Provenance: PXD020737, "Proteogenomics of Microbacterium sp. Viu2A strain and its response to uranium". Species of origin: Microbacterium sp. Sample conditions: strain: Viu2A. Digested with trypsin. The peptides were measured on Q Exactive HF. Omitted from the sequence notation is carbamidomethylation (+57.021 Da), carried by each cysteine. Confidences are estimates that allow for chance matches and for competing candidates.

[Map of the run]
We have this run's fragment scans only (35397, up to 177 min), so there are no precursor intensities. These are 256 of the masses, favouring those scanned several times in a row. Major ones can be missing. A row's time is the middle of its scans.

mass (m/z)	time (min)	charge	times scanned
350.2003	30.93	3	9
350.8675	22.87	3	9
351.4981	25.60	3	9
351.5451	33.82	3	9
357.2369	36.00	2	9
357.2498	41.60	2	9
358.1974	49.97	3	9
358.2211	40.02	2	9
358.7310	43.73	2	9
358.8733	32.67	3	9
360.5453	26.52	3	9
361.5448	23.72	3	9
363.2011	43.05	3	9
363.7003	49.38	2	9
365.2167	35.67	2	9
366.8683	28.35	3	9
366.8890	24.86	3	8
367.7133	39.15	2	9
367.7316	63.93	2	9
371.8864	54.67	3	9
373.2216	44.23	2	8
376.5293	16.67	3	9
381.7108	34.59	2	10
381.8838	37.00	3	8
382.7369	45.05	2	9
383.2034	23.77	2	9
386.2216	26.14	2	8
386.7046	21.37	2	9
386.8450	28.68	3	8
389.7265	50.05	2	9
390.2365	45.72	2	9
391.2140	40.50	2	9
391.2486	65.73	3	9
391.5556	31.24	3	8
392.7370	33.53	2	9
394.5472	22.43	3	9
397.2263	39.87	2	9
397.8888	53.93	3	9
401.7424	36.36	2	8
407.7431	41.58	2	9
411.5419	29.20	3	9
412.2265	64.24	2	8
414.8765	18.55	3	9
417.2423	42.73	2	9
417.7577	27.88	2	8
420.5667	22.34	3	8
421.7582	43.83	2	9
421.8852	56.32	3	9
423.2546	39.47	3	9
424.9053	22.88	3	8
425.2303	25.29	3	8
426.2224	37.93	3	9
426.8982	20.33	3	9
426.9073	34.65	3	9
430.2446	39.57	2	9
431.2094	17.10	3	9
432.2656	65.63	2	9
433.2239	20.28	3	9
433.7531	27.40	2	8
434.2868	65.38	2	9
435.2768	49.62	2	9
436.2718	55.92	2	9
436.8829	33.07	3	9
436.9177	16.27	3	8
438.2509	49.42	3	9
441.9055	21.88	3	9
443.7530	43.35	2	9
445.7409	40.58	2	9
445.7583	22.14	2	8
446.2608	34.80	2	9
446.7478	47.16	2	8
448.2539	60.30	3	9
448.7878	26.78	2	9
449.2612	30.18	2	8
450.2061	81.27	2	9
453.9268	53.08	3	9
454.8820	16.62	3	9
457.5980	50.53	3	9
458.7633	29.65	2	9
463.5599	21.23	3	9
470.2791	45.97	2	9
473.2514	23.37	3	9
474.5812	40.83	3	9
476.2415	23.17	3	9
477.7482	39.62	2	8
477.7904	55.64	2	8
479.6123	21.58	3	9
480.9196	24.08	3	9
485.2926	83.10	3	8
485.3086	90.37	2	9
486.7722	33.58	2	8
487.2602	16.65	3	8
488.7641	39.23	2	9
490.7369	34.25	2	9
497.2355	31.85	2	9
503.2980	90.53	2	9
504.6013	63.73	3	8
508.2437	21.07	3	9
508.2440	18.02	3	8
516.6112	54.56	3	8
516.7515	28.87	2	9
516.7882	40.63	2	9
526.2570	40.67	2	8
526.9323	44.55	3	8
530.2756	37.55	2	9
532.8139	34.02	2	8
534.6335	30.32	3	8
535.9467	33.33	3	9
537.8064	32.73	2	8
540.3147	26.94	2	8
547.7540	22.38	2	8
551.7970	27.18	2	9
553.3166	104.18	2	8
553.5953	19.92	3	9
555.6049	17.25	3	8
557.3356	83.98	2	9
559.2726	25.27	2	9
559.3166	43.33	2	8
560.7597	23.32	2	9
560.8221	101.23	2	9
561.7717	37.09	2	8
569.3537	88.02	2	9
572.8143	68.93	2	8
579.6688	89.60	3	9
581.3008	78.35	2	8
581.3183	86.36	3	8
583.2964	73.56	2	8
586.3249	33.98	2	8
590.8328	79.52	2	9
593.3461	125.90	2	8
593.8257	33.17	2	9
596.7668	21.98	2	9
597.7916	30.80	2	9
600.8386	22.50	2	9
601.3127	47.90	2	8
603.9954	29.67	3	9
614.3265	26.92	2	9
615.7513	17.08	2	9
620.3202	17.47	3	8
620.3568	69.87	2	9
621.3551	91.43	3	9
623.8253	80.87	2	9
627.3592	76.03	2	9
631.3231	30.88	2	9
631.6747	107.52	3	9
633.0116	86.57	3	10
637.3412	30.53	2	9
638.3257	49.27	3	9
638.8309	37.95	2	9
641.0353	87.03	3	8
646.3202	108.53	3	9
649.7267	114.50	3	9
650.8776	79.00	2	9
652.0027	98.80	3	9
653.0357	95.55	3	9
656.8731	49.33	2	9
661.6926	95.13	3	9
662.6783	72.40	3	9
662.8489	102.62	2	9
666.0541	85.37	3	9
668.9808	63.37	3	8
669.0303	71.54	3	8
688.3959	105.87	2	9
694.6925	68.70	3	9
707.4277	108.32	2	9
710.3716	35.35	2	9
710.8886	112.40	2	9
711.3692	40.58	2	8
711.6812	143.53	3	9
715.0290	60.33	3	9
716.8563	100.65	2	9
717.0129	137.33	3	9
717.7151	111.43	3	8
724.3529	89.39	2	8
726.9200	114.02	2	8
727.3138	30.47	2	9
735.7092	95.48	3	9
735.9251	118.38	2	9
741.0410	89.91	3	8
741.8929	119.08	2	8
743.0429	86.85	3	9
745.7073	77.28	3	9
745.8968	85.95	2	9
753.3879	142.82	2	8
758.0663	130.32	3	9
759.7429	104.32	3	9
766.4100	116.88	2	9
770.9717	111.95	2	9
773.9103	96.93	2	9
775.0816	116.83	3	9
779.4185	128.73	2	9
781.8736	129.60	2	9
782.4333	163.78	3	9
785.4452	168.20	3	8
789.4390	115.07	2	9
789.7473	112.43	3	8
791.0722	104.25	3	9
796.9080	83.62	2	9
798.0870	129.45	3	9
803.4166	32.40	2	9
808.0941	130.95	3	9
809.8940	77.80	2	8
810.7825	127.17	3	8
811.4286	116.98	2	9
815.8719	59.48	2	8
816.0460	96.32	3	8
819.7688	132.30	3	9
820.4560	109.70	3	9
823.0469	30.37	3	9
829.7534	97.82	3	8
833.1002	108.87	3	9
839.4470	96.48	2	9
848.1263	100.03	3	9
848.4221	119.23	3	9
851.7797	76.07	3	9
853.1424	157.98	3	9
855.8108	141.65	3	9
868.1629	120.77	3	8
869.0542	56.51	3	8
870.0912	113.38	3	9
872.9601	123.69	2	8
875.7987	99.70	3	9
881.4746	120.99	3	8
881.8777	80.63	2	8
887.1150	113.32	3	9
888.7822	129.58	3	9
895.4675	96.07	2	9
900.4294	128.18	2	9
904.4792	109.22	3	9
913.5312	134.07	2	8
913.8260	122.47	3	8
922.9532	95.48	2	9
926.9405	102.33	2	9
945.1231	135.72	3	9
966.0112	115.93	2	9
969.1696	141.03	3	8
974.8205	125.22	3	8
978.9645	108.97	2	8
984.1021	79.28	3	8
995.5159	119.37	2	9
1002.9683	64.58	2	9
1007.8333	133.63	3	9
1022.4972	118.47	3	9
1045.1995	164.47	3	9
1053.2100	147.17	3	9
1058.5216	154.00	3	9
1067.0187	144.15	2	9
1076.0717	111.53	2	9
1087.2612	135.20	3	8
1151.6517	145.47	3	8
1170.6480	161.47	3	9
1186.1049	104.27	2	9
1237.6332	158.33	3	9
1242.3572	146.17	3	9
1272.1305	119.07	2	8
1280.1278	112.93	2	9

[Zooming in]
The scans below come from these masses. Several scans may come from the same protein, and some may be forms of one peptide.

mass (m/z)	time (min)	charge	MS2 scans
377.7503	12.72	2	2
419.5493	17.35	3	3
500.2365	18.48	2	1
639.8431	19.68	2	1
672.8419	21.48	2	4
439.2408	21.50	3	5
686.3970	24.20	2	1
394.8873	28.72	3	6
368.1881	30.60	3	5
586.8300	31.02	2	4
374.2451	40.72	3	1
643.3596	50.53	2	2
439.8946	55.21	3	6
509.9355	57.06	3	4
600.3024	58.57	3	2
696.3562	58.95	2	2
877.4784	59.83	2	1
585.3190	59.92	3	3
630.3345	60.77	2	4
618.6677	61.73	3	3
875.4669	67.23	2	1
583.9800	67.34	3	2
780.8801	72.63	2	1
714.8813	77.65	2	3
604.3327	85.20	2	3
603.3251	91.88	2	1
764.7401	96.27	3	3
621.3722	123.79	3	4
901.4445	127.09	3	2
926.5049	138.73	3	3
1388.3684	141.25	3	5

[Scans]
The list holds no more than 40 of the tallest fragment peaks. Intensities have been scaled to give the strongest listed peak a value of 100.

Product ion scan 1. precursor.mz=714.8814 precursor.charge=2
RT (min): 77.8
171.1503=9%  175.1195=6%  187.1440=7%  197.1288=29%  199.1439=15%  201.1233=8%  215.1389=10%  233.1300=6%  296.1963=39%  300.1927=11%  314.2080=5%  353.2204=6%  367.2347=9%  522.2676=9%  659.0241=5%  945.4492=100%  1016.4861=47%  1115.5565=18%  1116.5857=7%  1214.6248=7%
Matched peaks:
175.12,y1 +R
522.27,y4 +PYS
945.45,y7 +PYY
1016.49,y8 +A
1115.56,y9 +V
1214.62,y10 +V
215.14,b2 +IT
314.21,b3 +V
197.13,b2-18
296.20,b3-18
187.14,a2
171.15,int(VV-28)
199.14,int(VV)
201.12,int(TV)
300.19,int(TVV)
367.23,int(VVAP)
Plausible peptides: {"ITVVAPYYPYSR": 0.99}
Protein: Ribose-phosphate diphosphokinase (NMQ05_06000, A0ACD4B9B2, Microbacterium maritypicum)

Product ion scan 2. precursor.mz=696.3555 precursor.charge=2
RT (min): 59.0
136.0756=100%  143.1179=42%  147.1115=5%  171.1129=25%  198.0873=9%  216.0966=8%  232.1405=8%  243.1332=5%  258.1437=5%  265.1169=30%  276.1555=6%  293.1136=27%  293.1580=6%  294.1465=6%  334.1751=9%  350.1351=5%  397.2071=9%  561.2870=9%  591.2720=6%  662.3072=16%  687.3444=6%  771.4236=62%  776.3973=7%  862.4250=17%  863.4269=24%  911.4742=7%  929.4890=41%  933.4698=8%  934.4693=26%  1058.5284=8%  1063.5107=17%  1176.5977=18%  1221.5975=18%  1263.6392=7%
Matched peaks:
147.11,y1 +K
276.16,y2 +E
561.29,y5 +ADV
771.42,y7 +PI
929.49,y9 +GT
1058.53,y10 +E
1221.60,y11 +Y
171.11,b2 +AV
334.18,b3 +Y
258.14,y2-18
911.47,y9-18
143.12,a2
687.34,p-18^2+
265.12,int(YE-28)
293.11,int(YE)
350.14,int(YEG)
397.21,int(PIAD)
136.08,immonium Y
Plausible peptides: {"AVYEGTPIADVEK": 0.99}
Protein: 3-hydroxyacyl-CoA dehydrogenase (MLI01_19590, A0A4Y4B9V7, Microbacterium maritypicum)

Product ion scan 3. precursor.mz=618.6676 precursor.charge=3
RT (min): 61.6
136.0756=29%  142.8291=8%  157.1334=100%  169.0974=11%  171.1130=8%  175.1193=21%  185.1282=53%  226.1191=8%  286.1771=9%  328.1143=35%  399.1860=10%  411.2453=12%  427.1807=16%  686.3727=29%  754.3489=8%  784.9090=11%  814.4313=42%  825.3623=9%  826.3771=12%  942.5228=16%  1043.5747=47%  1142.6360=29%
Matched peaks:
175.12,y1 +R
411.25,y3 +HV
686.37,y5 +FQ
814.43,y6 +Q
942.52,y7 +K
1043.57,y8 +T
1142.64,y9 +V
784.91,y13^2+
185.13,b2 +AL
286.18,b3 +T
157.13,a2
328.11,int(PDD)
427.18,int(PDDV)
Plausible peptides: {"ALTPDDVVTKQFQHVR": 0.99}
Protein: DivIVA domain-containing protein (NMQ05_07210, A0ACD4B9V8, Microbacterium maritypicum)

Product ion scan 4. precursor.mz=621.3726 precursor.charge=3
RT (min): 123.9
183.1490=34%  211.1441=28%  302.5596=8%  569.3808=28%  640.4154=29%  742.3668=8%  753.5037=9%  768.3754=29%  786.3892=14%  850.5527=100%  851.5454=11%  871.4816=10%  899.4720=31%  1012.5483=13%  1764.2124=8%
Matched peaks:
569.38,y5
640.42,y6 +A
753.50,y7 +I
850.55,y8 +P
786.39,b6
899.47,b7 +I
1012.55,b8 +L
768.38,b6-18
871.48,a7
183.15,int(LP-28)
211.14,int(LP)
Plausible peptides: {"RWDNLTILPIAPLLAR": 0.90}
Protein: Ribose-phosphate diphosphokinase (NMQ05_06000, A0ACD4B9B2, Microbacterium maritypicum)

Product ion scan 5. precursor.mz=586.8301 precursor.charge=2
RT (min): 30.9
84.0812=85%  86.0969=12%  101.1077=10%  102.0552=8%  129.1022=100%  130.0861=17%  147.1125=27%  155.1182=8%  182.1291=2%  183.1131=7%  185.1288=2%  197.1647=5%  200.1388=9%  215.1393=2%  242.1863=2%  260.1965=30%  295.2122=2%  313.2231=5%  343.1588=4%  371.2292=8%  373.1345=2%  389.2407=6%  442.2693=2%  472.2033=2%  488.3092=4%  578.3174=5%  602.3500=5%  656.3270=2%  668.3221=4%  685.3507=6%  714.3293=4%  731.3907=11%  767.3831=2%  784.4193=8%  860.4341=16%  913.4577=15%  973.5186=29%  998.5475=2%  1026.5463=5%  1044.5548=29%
Matched peaks:
147.11,y1 +K
260.20,y2 +L
389.24,y3 +E
488.31,y4 +V
602.35,y5 +N
731.39,y6 +E
860.43,y7 +E
973.52,y8 +L
1044.55,y9 +A
200.14,b2 +KA
313.22,b3 +L
442.27,b4 +E
685.35,b6 +EN
784.42,b7 +V
913.46,b8 +E
1026.55,b9 +L
129.10,y1-18
130.09,y1-17
242.19,y2-18
371.23,y3-18
182.13,b2-18
183.11,b2-17
295.21,b3-18
668.32,b6-17
101.11,a1
998.55,a9
578.32,p-17^2+
185.13,int(AL)
343.16,int(ENV)
373.13,int(EEN)
472.20,int(EENV)
84.08,immonium K-17
86.10,immonium L/I
102.06,immonium E
Plausible peptides: {"KALEENVELK": 0.99}
Protein: DivIVA domain-containing protein (NMQ05_07210, A0ACD4B9V8, Microbacterium maritypicum)

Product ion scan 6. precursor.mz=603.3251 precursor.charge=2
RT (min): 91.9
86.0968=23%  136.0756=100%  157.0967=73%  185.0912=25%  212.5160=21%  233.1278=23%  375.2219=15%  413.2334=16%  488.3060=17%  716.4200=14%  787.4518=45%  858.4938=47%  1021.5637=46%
Matched peaks:
375.22,y3 +LDK
488.31,y4 +L
716.42,y6 +LD
787.45,y7 +A
858.49,y8 +A
185.09,b2 +SP
157.10,a2
86.10,immonium L/I
136.08,immonium Y
Plausible peptides: {"SPYAALDLLDK": 0.99}
Protein: 3-hydroxyacyl-CoA dehydrogenase (MLI01_19590, A0A4Y4B9V7, Microbacterium maritypicum)

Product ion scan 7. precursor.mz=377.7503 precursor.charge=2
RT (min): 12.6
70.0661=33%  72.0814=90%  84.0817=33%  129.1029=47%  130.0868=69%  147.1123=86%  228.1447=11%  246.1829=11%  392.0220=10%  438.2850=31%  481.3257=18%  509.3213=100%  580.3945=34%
Matched peaks:
147.11,y1 +K
246.18,y2 +V
228.14,b2 +RA
438.29,b4 +PL
509.32,b5 +A
129.10,y1-18
130.09,y1-17
481.33,a5
70.07,immonium P
72.08,immonium V
84.08,immonium K-17
Plausible peptides: {"RAPLAVK": 0.99}
Protein: Isocitrate dehydrogenase [NADP] (MLI01_13220, A0A4Y4B897, Microbacterium maritypicum)

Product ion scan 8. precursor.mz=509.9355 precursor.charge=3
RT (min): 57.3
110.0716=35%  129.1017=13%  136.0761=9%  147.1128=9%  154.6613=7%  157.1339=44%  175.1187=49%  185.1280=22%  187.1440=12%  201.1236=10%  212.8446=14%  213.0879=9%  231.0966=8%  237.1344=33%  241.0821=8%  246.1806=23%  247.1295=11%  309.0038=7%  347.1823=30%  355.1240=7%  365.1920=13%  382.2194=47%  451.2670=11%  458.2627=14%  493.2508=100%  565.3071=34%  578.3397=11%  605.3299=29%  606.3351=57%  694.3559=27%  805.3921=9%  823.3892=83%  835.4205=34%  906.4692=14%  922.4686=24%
Matched peaks:
175.12,y1 +R
451.27,y3 +YL
565.31,y4 +N
694.36,y5 +E
823.39,y6 +E
922.47,y7 +V
237.13,b2 +HV
365.19,b3 +Q
493.25,b4 +Q
247.13,b4^2+
606.34,b5 +L
805.39,y6-18
347.18,b3-18
578.34,a5
110.07,immonium H
136.08,immonium Y
Plausible peptides: {"HVQQLVEENYLR": 0.99}
Protein: Isocitrate dehydrogenase [NADP] (MLI01_13220, A0A4Y4B897, Microbacterium maritypicum)

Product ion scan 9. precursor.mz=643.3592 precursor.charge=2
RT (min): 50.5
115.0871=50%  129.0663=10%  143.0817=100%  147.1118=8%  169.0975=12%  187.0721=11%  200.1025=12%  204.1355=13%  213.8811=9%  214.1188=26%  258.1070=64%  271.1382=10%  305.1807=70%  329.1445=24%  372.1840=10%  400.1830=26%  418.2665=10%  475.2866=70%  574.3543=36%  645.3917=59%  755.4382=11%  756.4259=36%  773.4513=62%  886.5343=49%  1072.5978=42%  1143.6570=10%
Matched peaks:
147.11,y1 +K
204.14,y2 +G
305.18,y3 +T
418.27,y4 +I
475.29,y5 +G
574.35,y6 +V
645.39,y7 +A
773.45,y8 +Q
886.53,y9 +I
1072.60,y11 +GE
143.08,b2 +AA
214.12,b3 +A
271.14,b4 +G
400.18,b5 +E
755.44,y8-18
756.43,y8-17
115.09,a2
372.18,a5
129.07,int(AG)
187.07,int(GE)
200.10,int(QA)
258.11,int(AGE)
329.14,int(AAGE)
Plausible peptides: {"AAAGEIQAVGITGK": 0.99}
Protein: 3-hydroxyacyl-CoA dehydrogenase (MLI01_19590, A0A4Y4B9V7, Microbacterium maritypicum)

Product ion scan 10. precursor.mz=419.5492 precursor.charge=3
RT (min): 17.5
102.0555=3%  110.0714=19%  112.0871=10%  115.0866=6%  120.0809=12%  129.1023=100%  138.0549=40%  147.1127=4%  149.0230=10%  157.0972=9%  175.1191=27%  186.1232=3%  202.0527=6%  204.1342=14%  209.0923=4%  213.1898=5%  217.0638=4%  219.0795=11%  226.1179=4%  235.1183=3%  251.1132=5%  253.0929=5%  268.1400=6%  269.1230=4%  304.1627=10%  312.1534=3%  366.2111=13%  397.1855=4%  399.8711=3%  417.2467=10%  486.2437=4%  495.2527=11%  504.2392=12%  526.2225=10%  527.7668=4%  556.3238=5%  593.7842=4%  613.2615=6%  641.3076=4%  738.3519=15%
Matched peaks:
175.12,y1 +R
304.16,y2 +E
417.25,y3 +L
366.21,y6^2+ +SAR
495.25,y8^2+ +EE
268.14,b2 +[-17.0265]-QR
397.19,b3 +E
526.22,b4 +E
613.26,b5 +S
556.32,y4-17
486.24,y8-18^2+
251.11,b2-17
102.06,immonium E
112.09,immonium R-17
Plausible peptides: {"[-17.0265]-QREESARLER": 0.99}
Protein: DivIVA domain-containing protein (NMQ05_07210, A0ACD4B9V8, Microbacterium maritypicum)

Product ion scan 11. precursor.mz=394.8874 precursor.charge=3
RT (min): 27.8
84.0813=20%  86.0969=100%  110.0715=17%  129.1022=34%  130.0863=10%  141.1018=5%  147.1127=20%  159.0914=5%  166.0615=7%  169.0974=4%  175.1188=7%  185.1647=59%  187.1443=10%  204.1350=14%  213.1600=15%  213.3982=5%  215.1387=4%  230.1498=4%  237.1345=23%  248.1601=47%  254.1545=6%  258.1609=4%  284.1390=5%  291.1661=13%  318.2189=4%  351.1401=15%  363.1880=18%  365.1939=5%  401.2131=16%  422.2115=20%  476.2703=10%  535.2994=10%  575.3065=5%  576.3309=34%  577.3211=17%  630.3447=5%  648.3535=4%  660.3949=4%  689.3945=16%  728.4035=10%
Matched peaks:
147.11,y1 +K
248.16,y2 +T
363.19,y3 +D
476.27,y4 +L
577.32,y5 +T
648.35,y6 +A
237.13,b2 +VH
365.19,b3 +Q
422.21,b4 +G
535.30,b5 +L
129.10,y1-18
130.09,y1-17
230.15,y2-18
630.34,y6-18
187.14,int(TL-28)
215.14,int(TL)
84.08,immonium K-17
86.10,immonium L/I
110.07,immonium H
Plausible peptides: {"VHQGLATLDTK": 0.99}
Protein: Isocitrate dehydrogenase [NADP] (MLI01_13220, A0A4Y4B897, Microbacterium maritypicum)

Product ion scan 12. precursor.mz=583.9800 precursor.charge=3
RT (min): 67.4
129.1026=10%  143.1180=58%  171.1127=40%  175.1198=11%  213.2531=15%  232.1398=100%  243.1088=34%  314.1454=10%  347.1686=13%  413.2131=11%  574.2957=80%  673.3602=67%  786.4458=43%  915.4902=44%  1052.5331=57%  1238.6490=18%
Matched peaks:
175.12,y1 +R
232.14,y2 +G
347.17,y3 +D
574.30,y6 +GAV
673.36,y7 +V
786.45,y8 +I
915.49,y9 +E
1052.53,y10 +H
1238.65,y12 +SV
171.11,b2 +VA
413.21,b4 +NQ
143.12,a2
243.11,int(NQ)
314.15,int(ANQ)
Plausible peptides: {"VANQVSVHEIVGAVDGR": 0.99}
Protein: Ribose-phosphate diphosphokinase (NMQ05_06000, A0ACD4B9B2, Microbacterium maritypicum)

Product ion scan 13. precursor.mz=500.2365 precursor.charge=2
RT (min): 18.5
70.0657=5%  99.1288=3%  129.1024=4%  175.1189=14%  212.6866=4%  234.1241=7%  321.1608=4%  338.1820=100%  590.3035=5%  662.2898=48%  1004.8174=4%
Matched peaks:
175.12,y1 +R
338.18,y2 +Y
662.29,b5
321.16,y2-17
234.12,a2
Plausible peptides: {"NFERDYR": 0.90}
Protein: DivIVA domain-containing protein (NMQ05_07210, A0ACD4B9V8, Microbacterium maritypicum)

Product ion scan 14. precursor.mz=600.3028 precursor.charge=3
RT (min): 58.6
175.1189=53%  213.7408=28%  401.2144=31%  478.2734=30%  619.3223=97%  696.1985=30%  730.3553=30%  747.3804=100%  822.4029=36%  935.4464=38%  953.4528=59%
Matched peaks:
175.12,y1 +R
401.21,y3 +PE
619.32,y5 +AF
747.38,y6 +Q
478.27,b5
822.40,b8 +QDT
953.45,b9 +M
730.36,y6-17
935.45,b9-18
Plausible peptides: {"VAAHVQDTMVQAFPER": 0.90}
Protein: 3-hydroxyacyl-CoA dehydrogenase (MLI01_19590, A0A4Y4B9V7, Microbacterium maritypicum)

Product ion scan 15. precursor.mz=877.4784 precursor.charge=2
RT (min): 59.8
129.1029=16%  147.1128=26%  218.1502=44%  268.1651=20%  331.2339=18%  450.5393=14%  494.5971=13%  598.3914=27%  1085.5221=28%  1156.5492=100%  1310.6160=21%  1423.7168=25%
Matched peaks:
147.11,y1 +K
218.15,y2 +A
331.23,y3 +I
598.39,y6 +PGI
1085.52,b10
1156.55,b11 +A
1423.72,b14 +PGI
129.10,y1-18
268.17,int(VAP)
Plausible peptides: {"TVDLDRDNGVAPGIIAK": 0.90}
Protein: Ribose-phosphate diphosphokinase (NMQ05_06000, A0ACD4B9B2, Microbacterium maritypicum)

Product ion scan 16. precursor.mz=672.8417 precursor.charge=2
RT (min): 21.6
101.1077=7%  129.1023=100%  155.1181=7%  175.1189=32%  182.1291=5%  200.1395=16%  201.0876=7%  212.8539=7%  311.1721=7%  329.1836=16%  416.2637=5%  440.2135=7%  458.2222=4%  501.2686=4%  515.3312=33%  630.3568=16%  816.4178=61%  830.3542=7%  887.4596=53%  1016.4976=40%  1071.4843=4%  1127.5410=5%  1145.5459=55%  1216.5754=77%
Matched peaks:
175.12,y1 +R
416.26,y4 +AAV
515.33,y5 +V
630.36,y6 +D
816.42,y8 +GE
887.46,y9 +A
1016.50,y10 +E
1145.55,y11 +E
1216.58,y12 +A
200.14,b2 +KA
329.18,b3 +E
458.22,b4 +E
830.35,b8
1071.48,b11 +VAA
1127.54,y11-18
182.13,b2-18
311.17,b3-18
440.21,b4-18
101.11,a1
201.09,int(AE)
Plausible peptides: {"KAEEAGEDVAAVR": 0.99}
Protein: Acyl-CoA carboxylase subunit beta (PWF71_05670, A0AAJ5VDB9, Microbacterium maritypicum)

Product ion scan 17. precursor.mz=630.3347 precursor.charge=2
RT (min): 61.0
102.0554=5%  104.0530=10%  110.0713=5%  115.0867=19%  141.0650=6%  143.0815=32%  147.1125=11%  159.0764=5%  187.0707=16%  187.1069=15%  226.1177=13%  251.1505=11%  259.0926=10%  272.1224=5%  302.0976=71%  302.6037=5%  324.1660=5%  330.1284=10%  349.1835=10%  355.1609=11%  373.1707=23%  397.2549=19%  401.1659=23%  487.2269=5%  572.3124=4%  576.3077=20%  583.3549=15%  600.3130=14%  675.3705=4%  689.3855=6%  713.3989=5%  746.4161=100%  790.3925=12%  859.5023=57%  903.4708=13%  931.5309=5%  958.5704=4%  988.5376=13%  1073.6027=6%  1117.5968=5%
Matched peaks:
147.11,y1 +K
397.25,y3 +HL
583.35,y5 +SV
746.42,y6 +Y
859.50,y7 +L
958.57,y8 +V
1073.60,y9 +D
187.07,b2 +AD
302.10,b3 +D
401.17,b4 +V
159.08,a2
373.17,a4
187.11,int(SV)
251.15,int(HL)
324.17,int(SVH)
330.13,int(DDV)
487.23,int(YSVH)
110.07,immonium H
Plausible peptides: {"ADDVLYSVHLK": 0.99}
Protein: Isocitrate dehydrogenase [NADP] (MLI01_13220, A0A4Y4B897, Microbacterium maritypicum)
Another precursor seems to contribute: AAEELGINISSR, charge 2, m/z 630.33; its peaks: b2 143.08, b3 272.12, y3 349.18, y5 576.31, y9 988.54

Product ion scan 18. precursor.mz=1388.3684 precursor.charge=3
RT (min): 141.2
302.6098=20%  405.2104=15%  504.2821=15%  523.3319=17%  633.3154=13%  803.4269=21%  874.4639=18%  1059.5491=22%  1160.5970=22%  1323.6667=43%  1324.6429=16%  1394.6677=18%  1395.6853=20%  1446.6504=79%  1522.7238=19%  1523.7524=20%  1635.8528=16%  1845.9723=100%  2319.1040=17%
Matched peaks:
405.21,y3 +ETR
504.28,y4 +V
633.32,y5 +E
803.43,y7 +GI
874.46,y8 +A
1059.55,y10 +GQ
1160.60,y11 +T
1323.67,y12 +Y
1394.67,y13 +A
1522.72,y14 +Q
1635.85,y15 +I
1845.97,y17 +PI
1446.65,b13
Plausible peptides: {"TDDAIIYTHTDEAPALATASFLPIIQAYTGQAGIEVETR": 0.90}
Protein: Isocitrate dehydrogenase [NADP] (MLI01_13220, A0A4Y4B897, Microbacterium maritypicum)

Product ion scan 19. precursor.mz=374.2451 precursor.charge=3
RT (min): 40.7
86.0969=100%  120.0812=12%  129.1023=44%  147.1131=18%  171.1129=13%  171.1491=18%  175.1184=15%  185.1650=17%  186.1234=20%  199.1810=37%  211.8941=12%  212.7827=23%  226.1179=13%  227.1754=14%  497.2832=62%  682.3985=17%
Matched peaks:
175.12,y1 +R
497.28,y4 +PQP
682.40,y6 +GK
227.18,b2 +LL
199.18,a2
171.11,int(LG)
186.12,int(GK)
226.12,int(PQ)
86.10,immonium L/I
Plausible peptides: {"LLVLGKPQPR": 0.90}
Protein: Methyltransferase (PWF71_17535, A0AAJ6AND3, Microbacterium maritypicum)

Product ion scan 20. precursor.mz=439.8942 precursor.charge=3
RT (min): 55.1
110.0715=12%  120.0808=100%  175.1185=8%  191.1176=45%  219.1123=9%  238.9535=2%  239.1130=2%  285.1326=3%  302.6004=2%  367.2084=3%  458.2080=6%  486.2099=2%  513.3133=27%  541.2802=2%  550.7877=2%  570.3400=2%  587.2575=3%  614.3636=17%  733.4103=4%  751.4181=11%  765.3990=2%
Matched peaks:
175.12,y1 +R
513.31,y4 +PQI
614.36,y5 +T
751.42,y6 +H
219.11,b2 +AF
733.41,y6-18
367.21,y6-18^2+
541.28,y10-18^2+
191.12,a2
239.11,int(HT)
285.13,int(FH)
110.07,immonium H
120.08,immonium F
Plausible peptides: {"AFGGSFHTPQIR": 0.90}
Protein: 3-hydroxyacyl-CoA dehydrogenase (MLI01_19590, A0A4Y4B9V7, Microbacterium maritypicum)

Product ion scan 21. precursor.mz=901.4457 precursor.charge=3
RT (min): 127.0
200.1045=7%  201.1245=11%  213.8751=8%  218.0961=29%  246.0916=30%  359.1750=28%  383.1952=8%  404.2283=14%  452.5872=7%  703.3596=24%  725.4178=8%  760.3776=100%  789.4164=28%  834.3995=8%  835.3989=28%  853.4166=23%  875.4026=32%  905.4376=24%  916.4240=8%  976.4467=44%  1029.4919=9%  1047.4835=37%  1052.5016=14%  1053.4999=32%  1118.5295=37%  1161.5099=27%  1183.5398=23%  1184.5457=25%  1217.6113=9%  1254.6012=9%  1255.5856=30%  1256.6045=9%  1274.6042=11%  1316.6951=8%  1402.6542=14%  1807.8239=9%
Matched peaks: -
Plausible peptides: none found
Several fragments fit a peptide of similar m/z: NMITGAAQMDGAILVVAATDGPMAQTR, charge 3, m/z 901.78; its peaks: b2 246.09, b3 359.18, y3 404.23, y6 703.36, y7 760.38, y8 875.40, y9 976.45, y10 1047.48, y11 1118.53, b12 1161.51

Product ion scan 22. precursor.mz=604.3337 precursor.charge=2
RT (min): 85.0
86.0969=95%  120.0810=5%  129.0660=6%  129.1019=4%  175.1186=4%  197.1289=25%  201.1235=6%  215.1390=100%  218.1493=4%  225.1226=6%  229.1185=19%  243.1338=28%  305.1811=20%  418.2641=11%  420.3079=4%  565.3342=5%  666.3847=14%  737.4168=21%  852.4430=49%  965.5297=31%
Matched peaks:
218.15,y2 +AK
305.18,y3 +S
418.26,y4 +L
565.33,y5 +F
666.38,y6 +T
737.42,y7 +A
852.44,y8 +D
965.53,y9 +I
243.13,b2 +EI
129.10,y1-18
201.12,y2-17
225.12,b2-18
215.14,a2
229.12,int(ID)
86.10,immonium L/I
120.08,immonium F
Plausible peptides: {"EIIDATFLSAK": 0.99}
Protein: Isocitrate dehydrogenase [NADP] (MLI01_13220, A0A4Y4B897, Microbacterium maritypicum)

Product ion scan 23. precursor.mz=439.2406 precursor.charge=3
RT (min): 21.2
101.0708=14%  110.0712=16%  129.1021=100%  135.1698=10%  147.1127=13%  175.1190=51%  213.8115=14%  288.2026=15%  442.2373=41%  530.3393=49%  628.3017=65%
Matched peaks:
175.12,y1 +R
288.20,y2 +L
530.34,y4 +NK
442.24,b4
628.30,b6 +AD
Plausible peptides: {"GRLDADSANKLR": 0.90}
Protein: 3-hydroxyacyl-CoA dehydrogenase (MLI01_19590, A0A4Y4B9V7, Microbacterium maritypicum)

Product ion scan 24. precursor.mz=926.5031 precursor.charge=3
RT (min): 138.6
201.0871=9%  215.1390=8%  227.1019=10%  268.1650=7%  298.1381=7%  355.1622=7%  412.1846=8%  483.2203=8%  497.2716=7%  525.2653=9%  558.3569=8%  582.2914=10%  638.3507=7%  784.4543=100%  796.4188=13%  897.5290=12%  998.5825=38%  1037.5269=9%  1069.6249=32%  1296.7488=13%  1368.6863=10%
Matched peaks:
558.36,y5
784.45,y7 +PE
897.53,y8 +L
998.58,y9 +T
1069.62,y10 +A
1296.75,y13 +GGL
215.14,b2 +LT
796.42,b7
201.09,int(AE)
227.10,int(PE)
298.14,int(PEA)
355.16,int(PEQ)
412.18,int(PEAN)
483.22,int(PEQQ)
525.27,int(PEANI)
638.35,int(PEANII)
Plausible peptides: {"LTPEQQVGDSLAELGGLATLPEANIIK": 0.90}
Protein: Isocitrate dehydrogenase [NADP] (MLI01_13220, A0A4Y4B897, Microbacterium maritypicum)

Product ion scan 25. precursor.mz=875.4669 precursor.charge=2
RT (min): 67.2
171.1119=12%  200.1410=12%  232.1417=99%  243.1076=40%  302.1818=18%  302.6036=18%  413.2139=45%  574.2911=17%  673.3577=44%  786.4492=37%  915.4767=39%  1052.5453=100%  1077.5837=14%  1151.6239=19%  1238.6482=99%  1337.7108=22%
Same neutral mass as scan 12, at another charge and at about the same time. Shared peaks include scan 12's b4, y2, y6, y7, y8, y9, y10 and y12.
Matched peaks:
232.14,y2 +GR
574.29,y6
673.36,y7 +V
786.45,y8 +I
915.48,y9 +E
1052.55,y10 +H
1151.62,y11 +V
1238.65,y12 +S
1337.71,y13 +V
171.11,b2 +VA
413.21,b4 +NQ
1077.58,b10
243.11,int(NQ)
Plausible peptides: {"VANQVSVHEIVGAVDGR": 0.99}
Protein: Ribose-phosphate diphosphokinase (NMQ05_06000, A0ACD4B9B2, Microbacterium maritypicum)

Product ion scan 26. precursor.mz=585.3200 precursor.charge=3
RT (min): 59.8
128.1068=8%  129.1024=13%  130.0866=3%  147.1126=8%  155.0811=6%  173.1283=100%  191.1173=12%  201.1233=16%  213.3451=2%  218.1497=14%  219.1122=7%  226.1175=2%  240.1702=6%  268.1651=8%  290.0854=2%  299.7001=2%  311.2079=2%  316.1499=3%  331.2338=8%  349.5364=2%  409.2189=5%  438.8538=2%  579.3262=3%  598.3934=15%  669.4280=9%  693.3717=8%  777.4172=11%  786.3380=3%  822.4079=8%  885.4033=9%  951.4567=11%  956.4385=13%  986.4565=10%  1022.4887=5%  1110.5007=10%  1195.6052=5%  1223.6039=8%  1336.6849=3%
Same neutral mass as scan 15, at another charge and at about the same time. Recurring here: that scan's y1, y2, y3 and y6.
Matched peaks:
147.11,y1 +K
218.15,y2 +A
331.23,y3 +I
598.39,y6 +PGI
299.70,y6^2+
669.43,y7 +A
777.42,y15^2+
201.12,b2 +TV
316.15,b3 +D
986.46,b9
129.10,y1-18
130.09,y1-17
173.13,a2
155.08,int(PG)
226.12,int(APG)
268.17,int(VAP)
Plausible peptides: {"TVDLDRDNGVAPGIIAK": 0.99}
Protein: Ribose-phosphate diphosphokinase (NMQ05_06000, A0ACD4B9B2, Microbacterium maritypicum)

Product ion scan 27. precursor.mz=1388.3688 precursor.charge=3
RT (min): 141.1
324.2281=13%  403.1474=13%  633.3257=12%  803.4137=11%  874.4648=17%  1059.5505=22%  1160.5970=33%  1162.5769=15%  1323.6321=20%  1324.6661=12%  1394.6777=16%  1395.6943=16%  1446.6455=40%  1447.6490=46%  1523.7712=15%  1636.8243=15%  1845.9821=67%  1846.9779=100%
Same precursor as scan 18 and at about the same time. Shared peaks include scan 18's b13, y5, y8, y10, y11, y13 and y17.
Matched peaks:
633.33,y5
874.46,y8 +AGI
1059.55,y10 +GQ
1160.60,y11 +T
1394.68,y13 +AY
1845.98,y17
403.15,b4
1446.65,b13
1636.82,b31-17^2+
324.23,int(LPI)
1447.65,b13 iso1
1846.98,y17 iso1
Plausible peptides: {"TDDAIIYTHTDEAPALATASFLPIIQAYTGQAGIEVETR": 0.90}
Protein: Isocitrate dehydrogenase [NADP] (MLI01_13220, A0A4Y4B897, Microbacterium maritypicum)

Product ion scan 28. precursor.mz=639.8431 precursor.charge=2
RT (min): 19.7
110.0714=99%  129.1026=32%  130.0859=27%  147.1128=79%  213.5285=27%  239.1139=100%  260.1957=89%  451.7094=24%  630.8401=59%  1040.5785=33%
Matched peaks:
147.11,y1 +K
260.20,y2 +L
1040.58,y10
239.11,b2 +HT
129.10,y1-18
130.09,y1-17
451.71,b9-18^2+
630.84,p-18^2+
110.07,immonium H
Plausible peptides: {"HTAHDGTVTVLK": 0.90}
Protein: a variant or close relative of Isocitrate dehydrogenase [NADP] (MLI01_13220, A0A4Y4B897, Microbacterium maritypicum)

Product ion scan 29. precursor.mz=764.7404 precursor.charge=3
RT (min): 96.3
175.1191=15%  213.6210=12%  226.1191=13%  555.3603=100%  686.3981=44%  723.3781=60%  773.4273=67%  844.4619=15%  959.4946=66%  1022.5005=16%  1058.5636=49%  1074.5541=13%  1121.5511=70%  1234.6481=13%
Matched peaks:
175.12,y1 +R
555.36,y5
686.40,y6 +M
773.43,y7 +S
844.46,y8 +A
959.49,y9 +D
1058.56,y10 +V
723.38,b7
1022.50,b10 +PSD
1121.55,b11 +V
1234.65,b12 +I
Plausible peptides: {"GTTNLHVPSDVIVDASMPALVR": 0.90}
Protein: Isocitrate dehydrogenase [NADP] (MLI01_13220, A0A4Y4B897, Microbacterium maritypicum)

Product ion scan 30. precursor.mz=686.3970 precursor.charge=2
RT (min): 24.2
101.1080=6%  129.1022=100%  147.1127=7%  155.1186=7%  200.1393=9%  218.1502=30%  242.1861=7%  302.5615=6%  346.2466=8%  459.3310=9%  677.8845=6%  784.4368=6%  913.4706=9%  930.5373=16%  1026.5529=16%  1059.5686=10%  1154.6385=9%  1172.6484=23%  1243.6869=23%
Against scan 5, this peptide measures about 199.13 Da heavier. Recurring here: that scan's b2, b8, b9 and y1. Shifted by that mass: scan 5's y2 to 459.33 (y4 here), y6 to 930.54 (y8 here), y7 to 1059.57 (y9 here), y8 to 1172.65 (y10 here), y9 to 1243.69 (y11 here).
Matched peaks:
147.11,y1 +K
218.15,y2 +A
346.25,y3 +K
459.33,y4 +L
930.54,y8
1059.57,y9 +E
1172.65,y10 +L
1243.69,y11 +A
200.14,b2 +KA
913.47,b8
1026.55,b9 +L
1154.64,b10 +K
129.10,y1-18
101.11,a1
677.88,p-17^2+
242.19,int(LK)
Plausible peptides: {"KALEENVELKAK": 0.99}
Protein: DivIVA domain-containing protein (NMQ05_07210, A0ACD4B9V8, Microbacterium maritypicum)

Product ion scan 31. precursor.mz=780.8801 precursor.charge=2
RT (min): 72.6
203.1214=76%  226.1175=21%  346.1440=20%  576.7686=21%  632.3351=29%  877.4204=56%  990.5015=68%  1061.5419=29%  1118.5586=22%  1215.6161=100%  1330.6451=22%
Matched peaks:
632.34,y6
877.42,y8 +NM
990.50,y9 +L
1061.54,y10 +A
1118.56,y11 +G
1215.62,y12 +P
1330.65,y13 +D
346.14,b3 +MVD
203.12,a2
226.12,int(PGA)
Plausible peptides: {"MVDPGALNMGVTAER": 0.99}
Protein: Thiolase family protein (NMQ05_08500, A0ACD4BAB6, Microbacterium maritypicum)

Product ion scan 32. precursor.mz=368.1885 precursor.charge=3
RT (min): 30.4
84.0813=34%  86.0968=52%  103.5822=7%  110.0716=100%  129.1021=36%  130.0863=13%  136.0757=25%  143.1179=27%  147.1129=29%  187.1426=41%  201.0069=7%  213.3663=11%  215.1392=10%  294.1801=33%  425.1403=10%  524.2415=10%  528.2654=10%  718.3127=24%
Matched peaks:
147.11,y1 +K
294.18,y2 +F
524.24,y4 +DD
718.31,y6 +GH
129.10,y1-18
130.09,y1-17
143.12,a2
187.14,int(TL-28)
215.14,int(TL)
425.14,int(GHDD)
84.08,immonium K-17
86.10,immonium L/I
110.07,immonium H
Plausible peptides: {"VATLGHDDFK": 0.90}
Protein: Isocitrate dehydrogenase [NADP] (MLI01_13220, A0A4Y4B897, Microbacterium maritypicum)

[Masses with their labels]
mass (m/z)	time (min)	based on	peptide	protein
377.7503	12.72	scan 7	RAPLAVK	Isocitrate dehydrogenase [NADP] (A0A4Y4B897)
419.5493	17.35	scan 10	[-17.0265]-QREESARLER	DivIVA domain-containing protein (A0ACD4B9V8)
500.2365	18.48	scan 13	NFERDYR	DivIVA domain-containing protein (A0ACD4B9V8)
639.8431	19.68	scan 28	HTAHDGTVTVLK	a variant or close relative of Isocitrate dehydrogenase [NADP] (A0A4Y4B897)
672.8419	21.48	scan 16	KAEEAGEDVAAVR	Acyl-CoA carboxylase subunit beta (A0AAJ5VDB9)
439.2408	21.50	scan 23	GRLDADSANKLR	3-hydroxyacyl-CoA dehydrogenase (A0A4Y4B9V7)
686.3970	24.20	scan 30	KALEENVELKAK	DivIVA domain-containing protein (A0ACD4B9V8)
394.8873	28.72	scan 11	VHQGLATLDTK	Isocitrate dehydrogenase [NADP] (A0A4Y4B897)
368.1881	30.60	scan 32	VATLGHDDFK	Isocitrate dehydrogenase [NADP] (A0A4Y4B897)
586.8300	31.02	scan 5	KALEENVELK	DivIVA domain-containing protein (A0ACD4B9V8)
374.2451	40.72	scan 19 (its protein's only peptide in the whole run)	LLVLGKPQPR	Methyltransferase (A0AAJ6AND3) (rests on one peptide)
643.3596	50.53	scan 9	AAAGEIQAVGITGK	3-hydroxyacyl-CoA dehydrogenase (A0A4Y4B9V7)
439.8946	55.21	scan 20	AFGGSFHTPQIR	3-hydroxyacyl-CoA dehydrogenase (A0A4Y4B9V7)
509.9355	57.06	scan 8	HVQQLVEENYLR	Isocitrate dehydrogenase [NADP] (A0A4Y4B897)
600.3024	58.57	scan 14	VAAHVQDTMVQAFPER	3-hydroxyacyl-CoA dehydrogenase (A0A4Y4B9V7)
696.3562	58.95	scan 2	AVYEGTPIADVEK	3-hydroxyacyl-CoA dehydrogenase (A0A4Y4B9V7)
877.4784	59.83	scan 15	TVDLDRDNGVAPGIIAK	Ribose-phosphate diphosphokinase (A0ACD4B9B2)
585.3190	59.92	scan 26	TVDLDRDNGVAPGIIAK	Ribose-phosphate diphosphokinase (A0ACD4B9B2)
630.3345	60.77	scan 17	ADDVLYSVHLK	Isocitrate dehydrogenase [NADP] (A0A4Y4B897)
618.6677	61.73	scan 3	ALTPDDVVTKQFQHVR	DivIVA domain-containing protein (A0ACD4B9V8)
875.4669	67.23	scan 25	VANQVSVHEIVGAVDGR	Ribose-phosphate diphosphokinase (A0ACD4B9B2)
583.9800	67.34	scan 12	VANQVSVHEIVGAVDGR	Ribose-phosphate diphosphokinase (A0ACD4B9B2)
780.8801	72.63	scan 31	MVDPGALNMGVTAER	Thiolase family protein (A0ACD4BAB6)
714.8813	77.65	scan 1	ITVVAPYYPYSR	Ribose-phosphate diphosphokinase (A0ACD4B9B2)
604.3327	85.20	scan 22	EIIDATFLSAK	Isocitrate dehydrogenase [NADP] (A0A4Y4B897)
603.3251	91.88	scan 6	SPYAALDLLDK	3-hydroxyacyl-CoA dehydrogenase (A0A4Y4B9V7)
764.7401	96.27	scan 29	GTTNLHVPSDVIVDASMPALVR	Isocitrate dehydrogenase [NADP] (A0A4Y4B897)
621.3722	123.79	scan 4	RWDNLTILPIAPLLAR	Ribose-phosphate diphosphokinase (A0ACD4B9B2)
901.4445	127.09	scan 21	unassigned	-
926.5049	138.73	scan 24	LTPEQQVGDSLAELGGLATLPEANIIK	Isocitrate dehydrogenase [NADP] (A0A4Y4B897)
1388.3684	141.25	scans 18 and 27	TDDAIIYTHTDEAPALATASFLPIIQAYTGQAGIEVETR	Isocitrate dehydrogenase [NADP] (A0A4Y4B897)

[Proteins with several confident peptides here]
- Scans 1, 4, 12, 15, 25 and 26: 4 peptides of Ribose-phosphate diphosphokinase (NMQ05_06000, A0ACD4B9B2, Microbacterium maritypicum). These scans cover residues 7-23, 109-120, 226-242 and 310-325 of its 344 residues.
- Scans 2, 6, 9, 14, 20 and 23: 6 peptides of 3-hydroxyacyl-CoA dehydrogenase (MLI01_19590, A0A4Y4B9V7, Microbacterium maritypicum). These scans cover residues 77-90, 280-290, 400-411, 546-558, 580-595 and 702-713 of its 718 residues.
- Scans 3, 5, 10, 13 and 30: 5 peptides of DivIVA domain-containing protein (NMQ05_07210, A0ACD4B9V8, Microbacterium maritypicum). These scans cover residues 2-17, 40-51, 138-147 and 161-167 of its 198 residues.
- Scans 7, 8, 11, 17, 18, 22, 24, 27, 28, 29 and 32: 10 peptides of Isocitrate dehydrogenase [NADP] (MLI01_13220, A0A4Y4B897, Microbacterium maritypicum) or of its close relatives.